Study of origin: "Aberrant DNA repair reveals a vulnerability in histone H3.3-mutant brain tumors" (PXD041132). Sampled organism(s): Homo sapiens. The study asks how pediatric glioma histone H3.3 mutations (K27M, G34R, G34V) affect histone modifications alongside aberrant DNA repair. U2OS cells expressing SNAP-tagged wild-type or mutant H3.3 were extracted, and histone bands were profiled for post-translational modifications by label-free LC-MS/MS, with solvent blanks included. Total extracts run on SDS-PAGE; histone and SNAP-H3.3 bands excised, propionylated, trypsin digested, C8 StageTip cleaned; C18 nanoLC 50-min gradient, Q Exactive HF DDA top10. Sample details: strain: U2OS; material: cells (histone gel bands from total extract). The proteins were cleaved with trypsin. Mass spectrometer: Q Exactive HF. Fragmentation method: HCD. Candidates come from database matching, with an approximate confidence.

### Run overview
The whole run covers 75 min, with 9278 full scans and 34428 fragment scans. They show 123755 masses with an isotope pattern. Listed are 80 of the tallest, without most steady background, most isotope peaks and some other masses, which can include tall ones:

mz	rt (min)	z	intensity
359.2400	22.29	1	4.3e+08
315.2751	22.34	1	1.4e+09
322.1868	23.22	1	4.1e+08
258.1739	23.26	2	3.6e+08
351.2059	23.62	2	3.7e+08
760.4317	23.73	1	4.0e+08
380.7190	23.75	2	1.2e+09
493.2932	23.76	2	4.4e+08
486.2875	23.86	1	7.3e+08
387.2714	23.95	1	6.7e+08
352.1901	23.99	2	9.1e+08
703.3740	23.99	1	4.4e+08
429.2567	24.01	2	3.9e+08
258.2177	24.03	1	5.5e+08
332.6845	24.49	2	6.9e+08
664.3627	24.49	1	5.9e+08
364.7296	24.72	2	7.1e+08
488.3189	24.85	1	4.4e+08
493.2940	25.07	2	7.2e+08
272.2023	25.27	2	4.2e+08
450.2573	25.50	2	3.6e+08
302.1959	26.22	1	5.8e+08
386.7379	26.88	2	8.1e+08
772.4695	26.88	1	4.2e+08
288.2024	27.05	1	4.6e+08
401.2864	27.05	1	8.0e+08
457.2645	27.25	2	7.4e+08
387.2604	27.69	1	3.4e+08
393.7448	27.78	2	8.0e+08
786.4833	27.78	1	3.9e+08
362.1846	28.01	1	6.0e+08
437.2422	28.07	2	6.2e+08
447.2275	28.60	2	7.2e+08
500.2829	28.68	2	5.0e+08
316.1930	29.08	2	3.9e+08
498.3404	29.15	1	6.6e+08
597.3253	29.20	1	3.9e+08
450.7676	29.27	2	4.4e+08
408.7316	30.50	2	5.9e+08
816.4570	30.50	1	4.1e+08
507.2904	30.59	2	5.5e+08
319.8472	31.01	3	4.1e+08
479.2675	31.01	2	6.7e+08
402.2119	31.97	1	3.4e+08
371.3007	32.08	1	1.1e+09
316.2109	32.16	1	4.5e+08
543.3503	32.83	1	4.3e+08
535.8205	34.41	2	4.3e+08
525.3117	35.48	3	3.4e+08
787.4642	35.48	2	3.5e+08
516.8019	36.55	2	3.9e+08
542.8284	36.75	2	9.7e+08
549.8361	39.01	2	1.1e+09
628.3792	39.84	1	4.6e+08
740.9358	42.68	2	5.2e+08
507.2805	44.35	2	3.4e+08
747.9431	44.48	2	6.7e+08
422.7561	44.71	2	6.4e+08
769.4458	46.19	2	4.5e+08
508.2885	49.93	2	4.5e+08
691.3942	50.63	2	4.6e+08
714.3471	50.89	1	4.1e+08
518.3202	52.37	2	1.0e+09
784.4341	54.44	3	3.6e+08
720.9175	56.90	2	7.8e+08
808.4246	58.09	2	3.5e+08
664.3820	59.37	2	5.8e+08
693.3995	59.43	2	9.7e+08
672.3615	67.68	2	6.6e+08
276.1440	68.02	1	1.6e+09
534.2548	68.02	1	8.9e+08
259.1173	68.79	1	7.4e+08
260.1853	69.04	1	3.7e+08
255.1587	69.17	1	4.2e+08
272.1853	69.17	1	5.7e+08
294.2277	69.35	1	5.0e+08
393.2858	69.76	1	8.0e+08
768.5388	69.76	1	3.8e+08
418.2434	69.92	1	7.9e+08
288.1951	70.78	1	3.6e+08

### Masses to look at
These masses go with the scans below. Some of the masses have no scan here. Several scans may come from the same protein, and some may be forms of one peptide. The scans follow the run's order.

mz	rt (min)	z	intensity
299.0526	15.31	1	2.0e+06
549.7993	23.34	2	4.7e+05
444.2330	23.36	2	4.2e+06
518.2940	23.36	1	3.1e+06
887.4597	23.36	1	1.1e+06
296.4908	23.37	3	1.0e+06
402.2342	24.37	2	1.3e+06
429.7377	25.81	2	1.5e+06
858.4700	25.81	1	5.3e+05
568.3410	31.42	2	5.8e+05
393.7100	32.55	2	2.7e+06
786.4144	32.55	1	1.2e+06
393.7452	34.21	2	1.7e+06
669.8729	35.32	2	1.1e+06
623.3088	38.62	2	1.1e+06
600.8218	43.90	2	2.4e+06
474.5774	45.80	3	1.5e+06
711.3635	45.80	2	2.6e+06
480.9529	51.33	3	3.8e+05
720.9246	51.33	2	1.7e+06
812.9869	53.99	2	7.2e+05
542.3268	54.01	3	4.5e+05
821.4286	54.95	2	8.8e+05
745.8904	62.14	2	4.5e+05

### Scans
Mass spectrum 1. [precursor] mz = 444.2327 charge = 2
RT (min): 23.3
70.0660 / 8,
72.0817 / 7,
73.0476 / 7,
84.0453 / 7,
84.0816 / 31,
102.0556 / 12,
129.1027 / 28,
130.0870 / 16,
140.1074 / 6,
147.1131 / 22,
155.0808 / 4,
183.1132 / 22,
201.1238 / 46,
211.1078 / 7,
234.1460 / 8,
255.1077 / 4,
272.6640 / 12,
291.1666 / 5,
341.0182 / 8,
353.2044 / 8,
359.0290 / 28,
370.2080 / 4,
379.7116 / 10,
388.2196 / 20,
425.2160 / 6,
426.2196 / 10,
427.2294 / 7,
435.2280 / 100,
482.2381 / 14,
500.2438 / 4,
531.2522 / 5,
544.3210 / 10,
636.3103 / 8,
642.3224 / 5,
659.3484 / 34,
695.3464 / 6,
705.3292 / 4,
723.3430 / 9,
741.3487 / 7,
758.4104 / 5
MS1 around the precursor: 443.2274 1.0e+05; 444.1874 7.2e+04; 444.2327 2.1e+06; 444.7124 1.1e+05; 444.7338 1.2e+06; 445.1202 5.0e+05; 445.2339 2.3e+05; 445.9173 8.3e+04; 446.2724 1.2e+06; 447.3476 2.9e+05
Best match: EVDRPGSK [99%]
Peak identities:
147.1131  y1
234.1460  y2
291.1666  y3
388.2196  y4
544.3210  y5
272.6640  y5^2
659.3484  y6
758.4104  y7
379.7116  y7^2
500.2438  b4
741.3487  b7
129.1027  y1-18
130.0870  y1-17
370.2080  y4-18
642.3224  y6-17
211.1078  b2-18
482.2381  b4-18
636.3103  b6-18
723.3430  b7-18
102.0556  a1
201.1238  a2
435.2280  precursor-18^2
155.0808  internal PG
70.0660  imm. P
72.0817  imm. V
84.0453  imm. E-18
84.0816  imm. K-17

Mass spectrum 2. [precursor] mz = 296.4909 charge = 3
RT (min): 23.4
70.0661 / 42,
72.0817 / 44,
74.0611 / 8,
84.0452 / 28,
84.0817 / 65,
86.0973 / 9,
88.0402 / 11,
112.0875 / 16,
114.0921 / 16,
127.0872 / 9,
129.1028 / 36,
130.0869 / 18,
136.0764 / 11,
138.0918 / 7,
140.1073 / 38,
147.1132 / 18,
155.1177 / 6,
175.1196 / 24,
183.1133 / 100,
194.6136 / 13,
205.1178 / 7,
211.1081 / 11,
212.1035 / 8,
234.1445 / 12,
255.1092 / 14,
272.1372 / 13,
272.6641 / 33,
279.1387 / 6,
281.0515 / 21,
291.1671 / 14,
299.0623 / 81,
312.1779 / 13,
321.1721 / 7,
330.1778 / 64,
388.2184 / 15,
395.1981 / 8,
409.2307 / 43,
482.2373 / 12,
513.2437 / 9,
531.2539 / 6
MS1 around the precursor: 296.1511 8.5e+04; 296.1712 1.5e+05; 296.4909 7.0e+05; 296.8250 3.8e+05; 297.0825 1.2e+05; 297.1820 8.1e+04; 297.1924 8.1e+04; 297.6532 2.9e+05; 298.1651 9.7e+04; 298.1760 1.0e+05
Same neutral mass as scan 1, in a different charge state and at about the same time. Recurring here: that scan's y1, y2, y3, y4 and y5^2.
Best match: EVDRPGSK [99%]
Peak identities:
147.1132  y1
74.0611  y1^2
234.1445  y2
291.1671  y3
388.2184  y4
194.6136  y4^2
272.6641  y5^2
330.1778  y6^2
129.1028  y1-18
130.0869  y1-17
321.1721  y6-18^2
211.1081  b2-18
482.2373  b4-18
70.0661  imm. P
72.0817  imm. V
84.0452  imm. E-18
84.0817  imm. K-17
88.0402  imm. D
112.0875  imm. R-17

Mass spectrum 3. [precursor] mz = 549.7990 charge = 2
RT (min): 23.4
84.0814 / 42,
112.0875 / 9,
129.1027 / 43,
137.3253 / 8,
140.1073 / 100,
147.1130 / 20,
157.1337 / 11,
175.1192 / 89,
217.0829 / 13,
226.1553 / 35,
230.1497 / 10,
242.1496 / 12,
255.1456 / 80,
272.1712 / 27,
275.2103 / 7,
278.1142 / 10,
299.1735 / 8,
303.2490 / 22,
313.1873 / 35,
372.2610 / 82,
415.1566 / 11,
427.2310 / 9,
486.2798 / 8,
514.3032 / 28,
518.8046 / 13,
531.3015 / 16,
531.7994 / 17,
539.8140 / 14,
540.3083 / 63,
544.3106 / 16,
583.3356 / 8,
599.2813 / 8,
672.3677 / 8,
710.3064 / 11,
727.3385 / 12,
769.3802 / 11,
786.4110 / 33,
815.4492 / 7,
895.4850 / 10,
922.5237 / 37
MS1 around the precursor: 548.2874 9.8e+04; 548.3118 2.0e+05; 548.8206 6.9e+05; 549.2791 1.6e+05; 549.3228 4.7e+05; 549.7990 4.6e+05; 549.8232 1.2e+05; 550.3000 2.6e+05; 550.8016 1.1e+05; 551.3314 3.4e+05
Best match: AGK[Propionyl]NQGDPKK [85%]
Peak identities:
147.1130  y1
275.2103  y2
372.2610  y3
544.3106  y5
672.3677  y6
786.4110  y7
313.1873  b3
427.2310  b4
727.3385  b7
129.1027  y1-18
769.3802  y7-17
710.3064  b7-17
415.1566  internal NQGD
84.0814  imm. K-17

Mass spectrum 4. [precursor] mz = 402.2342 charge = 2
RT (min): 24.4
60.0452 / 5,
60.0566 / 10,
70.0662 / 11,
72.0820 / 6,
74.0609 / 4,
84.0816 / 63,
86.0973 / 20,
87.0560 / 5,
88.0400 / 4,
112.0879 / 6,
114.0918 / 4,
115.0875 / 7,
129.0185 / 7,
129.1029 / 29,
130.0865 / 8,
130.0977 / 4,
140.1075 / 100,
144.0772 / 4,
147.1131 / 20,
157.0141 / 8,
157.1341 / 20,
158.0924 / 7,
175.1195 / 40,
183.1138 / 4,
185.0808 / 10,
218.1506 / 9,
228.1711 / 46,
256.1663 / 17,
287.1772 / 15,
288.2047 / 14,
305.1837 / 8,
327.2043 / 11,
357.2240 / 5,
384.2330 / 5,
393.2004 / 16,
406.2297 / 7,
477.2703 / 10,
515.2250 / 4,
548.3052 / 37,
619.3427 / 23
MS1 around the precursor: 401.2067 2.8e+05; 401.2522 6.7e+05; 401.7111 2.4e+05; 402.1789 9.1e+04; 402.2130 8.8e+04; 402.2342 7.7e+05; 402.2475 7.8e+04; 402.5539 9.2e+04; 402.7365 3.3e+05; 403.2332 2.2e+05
Best match: K[Propionyl]AAATSAK [85%]
Peak identities:
147.1131  y1
218.1506  y2
305.1837  y3
406.2297  y4
477.2703  y5
548.3052  y6
619.3427  y7
256.1663  b2
327.2043  b3
129.1029  y1-18
130.0865  y1-17
157.1341  a1
228.1711  a2
60.0452  imm. S
74.0609  imm. T
84.0816  imm. K-17

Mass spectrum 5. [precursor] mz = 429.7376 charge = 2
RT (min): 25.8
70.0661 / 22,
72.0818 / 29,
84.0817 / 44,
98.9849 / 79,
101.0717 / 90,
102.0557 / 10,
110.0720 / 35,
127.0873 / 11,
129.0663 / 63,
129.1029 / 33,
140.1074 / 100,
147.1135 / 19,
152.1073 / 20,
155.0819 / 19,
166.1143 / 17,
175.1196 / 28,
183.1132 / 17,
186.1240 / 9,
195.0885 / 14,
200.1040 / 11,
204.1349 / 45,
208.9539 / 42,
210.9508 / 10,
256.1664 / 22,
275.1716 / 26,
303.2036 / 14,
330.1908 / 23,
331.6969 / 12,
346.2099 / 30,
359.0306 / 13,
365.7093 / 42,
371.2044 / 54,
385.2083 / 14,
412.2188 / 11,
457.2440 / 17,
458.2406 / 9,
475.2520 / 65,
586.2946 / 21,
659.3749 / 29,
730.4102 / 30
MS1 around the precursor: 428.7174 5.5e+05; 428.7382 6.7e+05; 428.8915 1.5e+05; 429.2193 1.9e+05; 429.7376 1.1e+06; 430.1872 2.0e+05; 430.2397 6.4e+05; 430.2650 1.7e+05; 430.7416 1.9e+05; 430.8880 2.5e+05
Best match: GAAK[Propionyl]EAAGK [90%]
Peak identities:
147.1135  y1
204.1349  y2
275.1716  y3
346.2099  y4
475.2520  y5
659.3749  y6
330.1908  y6^2
730.4102  y7
365.7093  y7^2
129.0663  b2
200.1040  b3
129.1029  y1-18
186.1240  y2-18
457.2440  y5-18
101.0717  a2
256.1664  internal AK[Propionyl]
385.2083  internal AK[Propionyl]E
84.0817  imm. K-17
102.0557  imm. E

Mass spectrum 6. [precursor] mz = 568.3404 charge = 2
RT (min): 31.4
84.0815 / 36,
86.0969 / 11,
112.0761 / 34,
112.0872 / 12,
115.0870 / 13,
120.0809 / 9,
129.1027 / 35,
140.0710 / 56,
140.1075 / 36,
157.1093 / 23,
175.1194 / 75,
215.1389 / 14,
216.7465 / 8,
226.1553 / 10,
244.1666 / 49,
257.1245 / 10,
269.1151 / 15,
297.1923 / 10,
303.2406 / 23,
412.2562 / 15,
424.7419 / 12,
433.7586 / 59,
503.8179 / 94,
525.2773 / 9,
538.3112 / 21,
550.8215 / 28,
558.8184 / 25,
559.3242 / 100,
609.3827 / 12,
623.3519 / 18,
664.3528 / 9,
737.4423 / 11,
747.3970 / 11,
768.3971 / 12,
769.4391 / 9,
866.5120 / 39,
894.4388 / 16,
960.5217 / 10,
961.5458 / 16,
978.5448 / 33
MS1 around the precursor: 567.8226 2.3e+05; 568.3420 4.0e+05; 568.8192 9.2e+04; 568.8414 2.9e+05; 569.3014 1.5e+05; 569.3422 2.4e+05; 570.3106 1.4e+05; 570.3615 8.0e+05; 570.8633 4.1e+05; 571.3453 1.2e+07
Best match: EIRQHK[Propionyl]LR [90%]
Peak identities:
175.1194  y1
609.3827  y4
737.4423  y5
503.8179  y7^2
664.3528  b5
424.7419  b6^2
157.1093  y1-18
215.1389  a2
86.0969  imm. L/I
112.0872  imm. R-17

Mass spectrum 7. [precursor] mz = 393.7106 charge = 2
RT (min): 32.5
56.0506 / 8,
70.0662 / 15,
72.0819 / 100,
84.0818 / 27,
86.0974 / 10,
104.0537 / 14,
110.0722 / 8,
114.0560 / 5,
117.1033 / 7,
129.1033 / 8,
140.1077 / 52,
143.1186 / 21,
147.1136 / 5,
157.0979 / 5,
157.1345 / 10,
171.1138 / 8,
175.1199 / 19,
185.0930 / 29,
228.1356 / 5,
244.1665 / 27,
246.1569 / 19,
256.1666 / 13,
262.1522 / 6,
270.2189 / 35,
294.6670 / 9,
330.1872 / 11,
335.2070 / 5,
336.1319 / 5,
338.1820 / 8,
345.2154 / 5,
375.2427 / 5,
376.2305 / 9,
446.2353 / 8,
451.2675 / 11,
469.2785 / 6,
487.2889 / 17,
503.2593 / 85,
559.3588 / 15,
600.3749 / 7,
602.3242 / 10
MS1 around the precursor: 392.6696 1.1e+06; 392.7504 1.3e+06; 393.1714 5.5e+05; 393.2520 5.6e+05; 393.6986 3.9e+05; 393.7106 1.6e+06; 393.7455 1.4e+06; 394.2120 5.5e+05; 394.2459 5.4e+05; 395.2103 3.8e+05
Best match: [Acetyl]-AAVGAEAR [99%]
Peak identities:
175.1199  y1
246.1569  y2
446.2353  y4
503.2593  y5
602.3242  y6
114.0560  b1
185.0930  b2
157.0979  a2
256.1666  a3
143.1186  internal AV-28
171.1138  internal AV
228.1356  internal AVG
72.0819  imm. V

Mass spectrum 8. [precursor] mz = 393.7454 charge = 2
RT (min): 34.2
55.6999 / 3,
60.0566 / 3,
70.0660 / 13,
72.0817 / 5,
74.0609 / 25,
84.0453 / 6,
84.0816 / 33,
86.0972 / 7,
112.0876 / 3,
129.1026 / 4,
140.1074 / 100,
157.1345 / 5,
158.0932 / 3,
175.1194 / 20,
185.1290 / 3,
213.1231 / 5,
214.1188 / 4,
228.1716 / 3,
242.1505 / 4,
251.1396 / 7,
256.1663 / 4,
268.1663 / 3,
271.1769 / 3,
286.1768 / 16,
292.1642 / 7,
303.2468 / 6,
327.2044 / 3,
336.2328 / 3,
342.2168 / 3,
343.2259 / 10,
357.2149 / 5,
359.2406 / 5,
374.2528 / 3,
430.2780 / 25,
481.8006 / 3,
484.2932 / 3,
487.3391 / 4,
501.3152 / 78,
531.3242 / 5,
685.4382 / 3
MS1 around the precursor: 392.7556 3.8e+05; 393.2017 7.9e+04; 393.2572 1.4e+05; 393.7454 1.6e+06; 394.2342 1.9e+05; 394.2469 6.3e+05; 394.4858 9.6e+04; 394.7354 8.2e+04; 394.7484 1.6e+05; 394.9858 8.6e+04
Best match: TK[Propionyl]AAALR [90%]
Peak identities:
175.1194  y1
359.2406  y3
430.2780  y4
501.3152  y5
685.4382  y6
343.2259  y6^2
286.1768  b2
357.2149  b3
158.0932  y1-17
271.1769  y2-17
342.2168  y3-17
484.2932  y5-17
268.1663  b2-18
74.0609  a1
157.1345  internal AL-28
185.1290  internal AL
214.1188  internal AAA
228.1716  internal K[Propionyl]A-28
256.1663  internal K[Propionyl]A
327.2044  internal K[Propionyl]AA
86.0972  imm. L/I
112.0876  imm. R-17

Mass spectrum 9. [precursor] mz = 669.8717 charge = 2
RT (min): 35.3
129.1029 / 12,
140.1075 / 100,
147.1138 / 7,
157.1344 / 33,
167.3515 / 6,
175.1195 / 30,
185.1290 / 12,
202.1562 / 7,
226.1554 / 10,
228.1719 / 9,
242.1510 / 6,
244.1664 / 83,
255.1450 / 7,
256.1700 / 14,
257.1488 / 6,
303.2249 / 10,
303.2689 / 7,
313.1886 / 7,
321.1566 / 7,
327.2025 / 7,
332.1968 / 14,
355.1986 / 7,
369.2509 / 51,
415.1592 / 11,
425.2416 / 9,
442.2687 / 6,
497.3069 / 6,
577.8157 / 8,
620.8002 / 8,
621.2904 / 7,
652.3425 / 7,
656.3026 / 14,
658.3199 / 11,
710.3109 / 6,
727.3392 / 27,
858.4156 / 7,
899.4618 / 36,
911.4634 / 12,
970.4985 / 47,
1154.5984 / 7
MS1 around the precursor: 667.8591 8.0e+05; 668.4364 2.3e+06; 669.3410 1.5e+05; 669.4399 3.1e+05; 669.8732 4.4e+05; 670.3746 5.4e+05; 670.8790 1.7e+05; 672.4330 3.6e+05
Best match: LAK[Propionyl]AGK[Propionyl]NQGDPK [90%]
Peak identities:
147.1138  y1
244.1664  y2
658.3199  y6
899.4618  y8
970.4985  y9
577.8157  y10^2
185.1290  b2
369.2509  b3
497.3069  b5
129.1029  y1-18
226.1554  y2-18
157.1344  a2
242.1510  internal GK[Propionyl]
313.1886  internal K[Propionyl]AG
327.2025  internal AK[Propionyl]A
415.1592  internal NQGD

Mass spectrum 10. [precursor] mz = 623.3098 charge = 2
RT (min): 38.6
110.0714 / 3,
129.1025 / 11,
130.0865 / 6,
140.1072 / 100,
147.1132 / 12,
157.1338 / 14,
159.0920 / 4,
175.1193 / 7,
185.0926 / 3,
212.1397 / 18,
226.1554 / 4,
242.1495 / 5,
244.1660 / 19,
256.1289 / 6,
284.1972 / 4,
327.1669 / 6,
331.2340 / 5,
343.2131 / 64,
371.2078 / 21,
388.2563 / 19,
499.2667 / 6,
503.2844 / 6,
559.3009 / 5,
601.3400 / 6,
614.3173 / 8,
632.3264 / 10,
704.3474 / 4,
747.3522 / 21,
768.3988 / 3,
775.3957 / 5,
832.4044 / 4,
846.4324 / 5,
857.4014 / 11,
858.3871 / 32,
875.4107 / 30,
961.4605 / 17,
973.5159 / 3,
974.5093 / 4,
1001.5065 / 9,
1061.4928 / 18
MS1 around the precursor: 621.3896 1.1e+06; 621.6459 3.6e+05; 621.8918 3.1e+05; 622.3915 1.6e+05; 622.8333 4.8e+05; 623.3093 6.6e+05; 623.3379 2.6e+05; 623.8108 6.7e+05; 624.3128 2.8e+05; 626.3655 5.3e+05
Best match: K[Propionyl]WQDEDGK[Propionyl]K [90%]
Peak identities:
147.1132  y1
331.2340  y2
388.2563  y3
503.2844  y4
632.3264  y5
747.3522  y6
875.4107  y7
1061.4928  y8
371.2078  b2
499.2667  b3
129.1025  y1-18
130.0865  y1-17
614.3173  y5-18
857.4014  y7-18
858.3871  y7-17
157.1338  a1
343.2131  a2
242.1495  internal GK[Propionyl]
159.0920  imm. W

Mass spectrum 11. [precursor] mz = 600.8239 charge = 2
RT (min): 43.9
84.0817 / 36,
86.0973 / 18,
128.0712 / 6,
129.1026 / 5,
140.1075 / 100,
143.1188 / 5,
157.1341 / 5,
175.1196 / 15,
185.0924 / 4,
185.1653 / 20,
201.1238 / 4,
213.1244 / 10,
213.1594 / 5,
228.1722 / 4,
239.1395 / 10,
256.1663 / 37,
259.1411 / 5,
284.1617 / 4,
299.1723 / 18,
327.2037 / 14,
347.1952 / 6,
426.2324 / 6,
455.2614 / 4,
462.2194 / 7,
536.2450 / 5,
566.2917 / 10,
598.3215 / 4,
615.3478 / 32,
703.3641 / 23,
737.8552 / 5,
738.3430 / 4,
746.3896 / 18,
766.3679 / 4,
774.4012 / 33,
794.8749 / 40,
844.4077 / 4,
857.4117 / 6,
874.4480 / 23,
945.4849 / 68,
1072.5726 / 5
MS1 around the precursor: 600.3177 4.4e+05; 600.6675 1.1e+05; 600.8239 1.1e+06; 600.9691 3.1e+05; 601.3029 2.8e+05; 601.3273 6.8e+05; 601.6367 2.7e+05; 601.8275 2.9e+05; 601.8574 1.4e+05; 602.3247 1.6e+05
Best match: AK[Propionyl]AQMPTIER [90%]
Peak identities:
175.1196  y1
615.3478  y5
746.3896  y6
874.4480  y7
945.4849  y8
256.1663  b2
327.2037  b3
455.2614  b4
598.3215  y5-17
299.1723  y5-18^2
239.1395  b2-17
228.1722  a2
86.0973  imm. L/I

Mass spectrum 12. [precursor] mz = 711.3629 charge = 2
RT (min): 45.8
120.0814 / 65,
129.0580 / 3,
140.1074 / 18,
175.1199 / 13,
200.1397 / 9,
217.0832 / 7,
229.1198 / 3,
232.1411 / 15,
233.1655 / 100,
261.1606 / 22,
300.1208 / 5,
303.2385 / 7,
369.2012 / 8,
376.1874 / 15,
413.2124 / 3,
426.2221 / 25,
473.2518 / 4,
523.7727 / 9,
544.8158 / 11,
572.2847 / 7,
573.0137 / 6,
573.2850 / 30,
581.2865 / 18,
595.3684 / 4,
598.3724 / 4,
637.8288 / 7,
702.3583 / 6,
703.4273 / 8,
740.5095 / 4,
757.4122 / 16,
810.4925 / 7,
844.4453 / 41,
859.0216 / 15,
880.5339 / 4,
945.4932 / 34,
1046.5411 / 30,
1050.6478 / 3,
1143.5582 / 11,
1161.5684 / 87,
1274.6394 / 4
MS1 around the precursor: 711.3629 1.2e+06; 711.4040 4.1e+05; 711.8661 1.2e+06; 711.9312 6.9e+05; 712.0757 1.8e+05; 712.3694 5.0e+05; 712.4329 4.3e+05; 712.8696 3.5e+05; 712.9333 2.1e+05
Best match: FIDTTSK[Propionyl]FGHGR [90%]
Peak identities:
175.1199  y1
232.1411  y2
369.2012  y3
426.2221  y4
573.2850  y5
757.4122  y6
844.4453  y7
945.4932  y8
473.2518  y8^2
1046.5411  y9
523.7727  y9^2
1161.5684  y10
581.2865  y10^2
637.8288  y11^2
261.1606  b2
376.1874  b3
1143.5582  y10-18
572.2847  y10-18^2
233.1655  a2
702.3583  precursor-18^2
217.0832  internal DT
229.1198  internal ID
120.0814  imm. F

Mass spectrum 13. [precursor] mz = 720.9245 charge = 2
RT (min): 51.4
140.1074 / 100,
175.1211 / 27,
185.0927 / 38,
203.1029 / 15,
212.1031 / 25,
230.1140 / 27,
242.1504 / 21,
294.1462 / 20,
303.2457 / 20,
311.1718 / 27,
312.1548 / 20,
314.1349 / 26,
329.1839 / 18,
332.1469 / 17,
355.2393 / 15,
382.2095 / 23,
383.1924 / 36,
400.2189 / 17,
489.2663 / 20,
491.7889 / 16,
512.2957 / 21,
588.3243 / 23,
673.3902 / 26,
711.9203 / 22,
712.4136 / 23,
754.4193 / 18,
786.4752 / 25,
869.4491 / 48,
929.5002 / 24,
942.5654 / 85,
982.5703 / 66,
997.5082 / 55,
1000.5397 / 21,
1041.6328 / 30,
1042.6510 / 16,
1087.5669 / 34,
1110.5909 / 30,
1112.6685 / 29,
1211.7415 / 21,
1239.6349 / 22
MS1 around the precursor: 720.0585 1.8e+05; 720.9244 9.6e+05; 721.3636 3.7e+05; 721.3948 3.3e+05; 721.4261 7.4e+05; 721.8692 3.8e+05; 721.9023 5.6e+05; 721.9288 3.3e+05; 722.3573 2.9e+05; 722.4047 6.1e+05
Best match: QTVAVGVIK[Propionyl]NVEK [90%]
Peak identities:
489.2663  y4
673.3902  y5
786.4752  y6
942.5654  y8
1041.6328  y9
1112.6685  y10
1211.7415  y11
230.1140  b2
329.1839  b3
400.2189  b4
212.1031  b2-18
311.1718  b3-18
312.1548  b3-17
382.2095  b4-18
383.1924  b4-17
711.9203  precursor-18^2
712.4136  precursor-17^2

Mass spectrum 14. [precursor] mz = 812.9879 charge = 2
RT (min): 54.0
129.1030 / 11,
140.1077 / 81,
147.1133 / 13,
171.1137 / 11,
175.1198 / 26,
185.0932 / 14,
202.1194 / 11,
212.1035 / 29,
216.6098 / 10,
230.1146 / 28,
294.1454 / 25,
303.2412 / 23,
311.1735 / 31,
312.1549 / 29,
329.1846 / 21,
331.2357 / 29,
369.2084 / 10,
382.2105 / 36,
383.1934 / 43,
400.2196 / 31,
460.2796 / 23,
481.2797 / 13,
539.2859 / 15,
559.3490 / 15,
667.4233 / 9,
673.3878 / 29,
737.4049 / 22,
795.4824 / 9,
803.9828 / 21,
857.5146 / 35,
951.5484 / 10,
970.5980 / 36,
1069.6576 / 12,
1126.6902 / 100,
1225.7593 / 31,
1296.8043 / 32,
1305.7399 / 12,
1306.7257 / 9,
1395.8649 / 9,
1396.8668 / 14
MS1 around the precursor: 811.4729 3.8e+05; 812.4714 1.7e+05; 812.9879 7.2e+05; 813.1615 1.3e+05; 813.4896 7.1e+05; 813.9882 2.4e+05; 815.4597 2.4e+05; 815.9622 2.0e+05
Against scan 13, this peptide measures about 184.13 Da heavier. Shared peaks include that scan's b2, b3 and b4. Shifted by that mass: scan 13's y4 to 673.3878 (y5 here), y5 to 857.5146 (y6 here), y6 to 970.5980 (y7 here), y8 to 1126.6902 (y9 here), y9 to 1225.7593 (y10 here).
Best match: QTVAVGVIK[Propionyl]NVEK[Propionyl]K [90%]
Peak identities:
147.1133  y1
331.2357  y2
460.2796  y3
559.3490  y4
673.3878  y5
857.5146  y6
970.5980  y7
1069.6576  y8
1126.6902  y9
1225.7593  y10
1296.8043  y11
1395.8649  y12
230.1146  b2
329.1846  b3
400.2196  b4
129.1030  y1-18
212.1035  b2-18
311.1735  b3-18
312.1549  b3-17
382.2105  b4-18
383.1934  b4-17
481.2797  b5-18
539.2859  b6-17
202.1194  a2
803.9828  precursor-18^2
171.1137  internal VA
1396.8668  y12 13C

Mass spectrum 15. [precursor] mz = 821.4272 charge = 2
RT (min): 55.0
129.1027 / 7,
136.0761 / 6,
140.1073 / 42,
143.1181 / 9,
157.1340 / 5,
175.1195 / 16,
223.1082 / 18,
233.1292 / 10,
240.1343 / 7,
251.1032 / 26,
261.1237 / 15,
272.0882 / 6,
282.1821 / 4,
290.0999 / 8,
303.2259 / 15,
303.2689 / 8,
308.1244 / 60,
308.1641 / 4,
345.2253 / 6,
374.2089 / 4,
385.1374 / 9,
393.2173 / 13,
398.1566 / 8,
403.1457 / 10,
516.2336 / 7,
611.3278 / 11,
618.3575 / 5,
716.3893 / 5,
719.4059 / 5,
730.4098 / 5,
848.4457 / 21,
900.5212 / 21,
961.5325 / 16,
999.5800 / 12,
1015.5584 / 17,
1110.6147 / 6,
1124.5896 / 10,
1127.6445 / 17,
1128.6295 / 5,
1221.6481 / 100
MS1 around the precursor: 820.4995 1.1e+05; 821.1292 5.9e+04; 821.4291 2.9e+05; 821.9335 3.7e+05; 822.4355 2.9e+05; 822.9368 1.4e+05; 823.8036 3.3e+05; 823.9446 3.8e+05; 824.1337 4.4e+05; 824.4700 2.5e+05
Best match: SYGIPYIETSAK[Propionyl]TR [85%]
Peak identities:
175.1195  y1
618.3575  y5
719.4059  y6
848.4457  y7
961.5325  y8
1124.5896  y9
1221.6481  y10
611.3278  y10^2
251.1032  b2
308.1244  b3
223.1082  a2
233.1292  internal PY-28
261.1237  internal PY
374.2089  internal IPY
136.0761  imm. Y

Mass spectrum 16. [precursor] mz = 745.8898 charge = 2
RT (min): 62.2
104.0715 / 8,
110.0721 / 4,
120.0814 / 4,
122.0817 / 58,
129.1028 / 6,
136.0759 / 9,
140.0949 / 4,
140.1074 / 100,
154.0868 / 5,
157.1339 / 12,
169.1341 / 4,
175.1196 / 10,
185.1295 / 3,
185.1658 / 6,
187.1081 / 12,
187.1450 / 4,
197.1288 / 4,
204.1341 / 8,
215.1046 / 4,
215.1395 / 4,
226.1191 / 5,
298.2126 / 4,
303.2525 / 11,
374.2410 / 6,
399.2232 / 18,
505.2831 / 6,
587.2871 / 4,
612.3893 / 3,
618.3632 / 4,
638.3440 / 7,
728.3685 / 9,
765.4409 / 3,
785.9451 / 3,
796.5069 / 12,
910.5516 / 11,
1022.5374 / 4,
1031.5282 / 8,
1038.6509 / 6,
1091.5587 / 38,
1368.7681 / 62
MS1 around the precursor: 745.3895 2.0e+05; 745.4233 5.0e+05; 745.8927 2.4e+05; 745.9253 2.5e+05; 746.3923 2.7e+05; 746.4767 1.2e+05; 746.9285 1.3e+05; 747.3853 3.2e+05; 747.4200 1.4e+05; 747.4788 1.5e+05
Best match: DVK[Propionyl]PDNFLMGLGK selected as M+1 [90%]
Peak identities:
204.1341  y2
374.2410  y4
505.2831  y5
618.3632  y6
765.4409  y7
1091.5587  y10
638.3440  y11^2
215.1046  b2
399.2232  b3
587.2871  b10^2
129.1028  y1-18
187.1081  a2
120.0814  imm. F

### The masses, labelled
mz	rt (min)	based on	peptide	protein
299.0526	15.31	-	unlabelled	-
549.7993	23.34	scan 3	AGK[Propionyl]NQGDPKK	NCL
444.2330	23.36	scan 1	EVDRPGSK	RPL3
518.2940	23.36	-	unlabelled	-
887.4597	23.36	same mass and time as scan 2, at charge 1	EVDRPGSK	RPL3
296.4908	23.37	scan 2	EVDRPGSK	RPL3
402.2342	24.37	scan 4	K[Propionyl]AAATSAK	NCL
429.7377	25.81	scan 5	GAAK[Propionyl]EAAGK	HNRNPU
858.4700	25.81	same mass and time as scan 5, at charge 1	GAAK[Propionyl]EAAGK	HNRNPU
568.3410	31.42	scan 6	EIRQHK[Propionyl]LR	HRAS
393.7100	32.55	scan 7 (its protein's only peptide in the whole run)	[Acetyl]-AAVGAEAR	SUV39H2 (rests on one peptide)
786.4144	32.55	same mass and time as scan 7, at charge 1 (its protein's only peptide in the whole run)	[Acetyl]-AAVGAEAR	SUV39H2 (rests on one peptide)
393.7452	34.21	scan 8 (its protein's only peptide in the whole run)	TK[Propionyl]AAALR	IRGQ (rests on one peptide)
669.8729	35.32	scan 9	LAK[Propionyl]AGK[Propionyl]NQGDPK	NCL
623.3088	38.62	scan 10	K[Propionyl]WQDEDGK[Propionyl]K	RPL3
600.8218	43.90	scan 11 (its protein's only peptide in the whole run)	AK[Propionyl]AQMPTIER	CASP4 (or a close relative) (rests on one peptide)
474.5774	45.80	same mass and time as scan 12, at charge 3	FIDTTSK[Propionyl]FGHGR	RPL3 (or a close relative)
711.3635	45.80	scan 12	FIDTTSK[Propionyl]FGHGR	RPL3 (or a close relative)
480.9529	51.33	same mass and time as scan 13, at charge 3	QTVAVGVIK[Propionyl]NVEK	EEF1A2
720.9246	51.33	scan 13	QTVAVGVIK[Propionyl]NVEK	EEF1A2
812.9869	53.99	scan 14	QTVAVGVIK[Propionyl]NVEK[Propionyl]K	EEF1A2
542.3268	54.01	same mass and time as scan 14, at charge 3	QTVAVGVIK[Propionyl]NVEK[Propionyl]K	EEF1A2
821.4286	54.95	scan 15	SYGIPYIETSAK[Propionyl]TR	HRAS
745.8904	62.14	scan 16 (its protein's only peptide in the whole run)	DVK[Propionyl]PDNFLMGLGK selected as M+1	CSNK1D (or a close relative) (rests on one peptide)

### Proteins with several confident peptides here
- Scans 1, 2, 10 and 12: 3 peptides of Large ribosomal subunit protein uL3 (RPL3, P39023). These scans cover residues 59-66, 136-144 and 367-378 of its 403 residues. 1 of the peptides could also come from a close relative.
- Scans 3, 4 and 9: 3 peptides of Nucleolin (NCL, P19338). These scans cover residues 4-16 and 55-62 of its 710 residues.
- Scans 6 and 15: 2 peptides of GTPase HRas (HRAS, P01112). These scans cover residues 136-149 and 162-169 of its 189 residues.
- Scans 13 and 14: 2 peptides of Elongation factor 1-alpha 2 (EEF1A2, Q05639). These scans cover residues 431-444 of its 463 residues.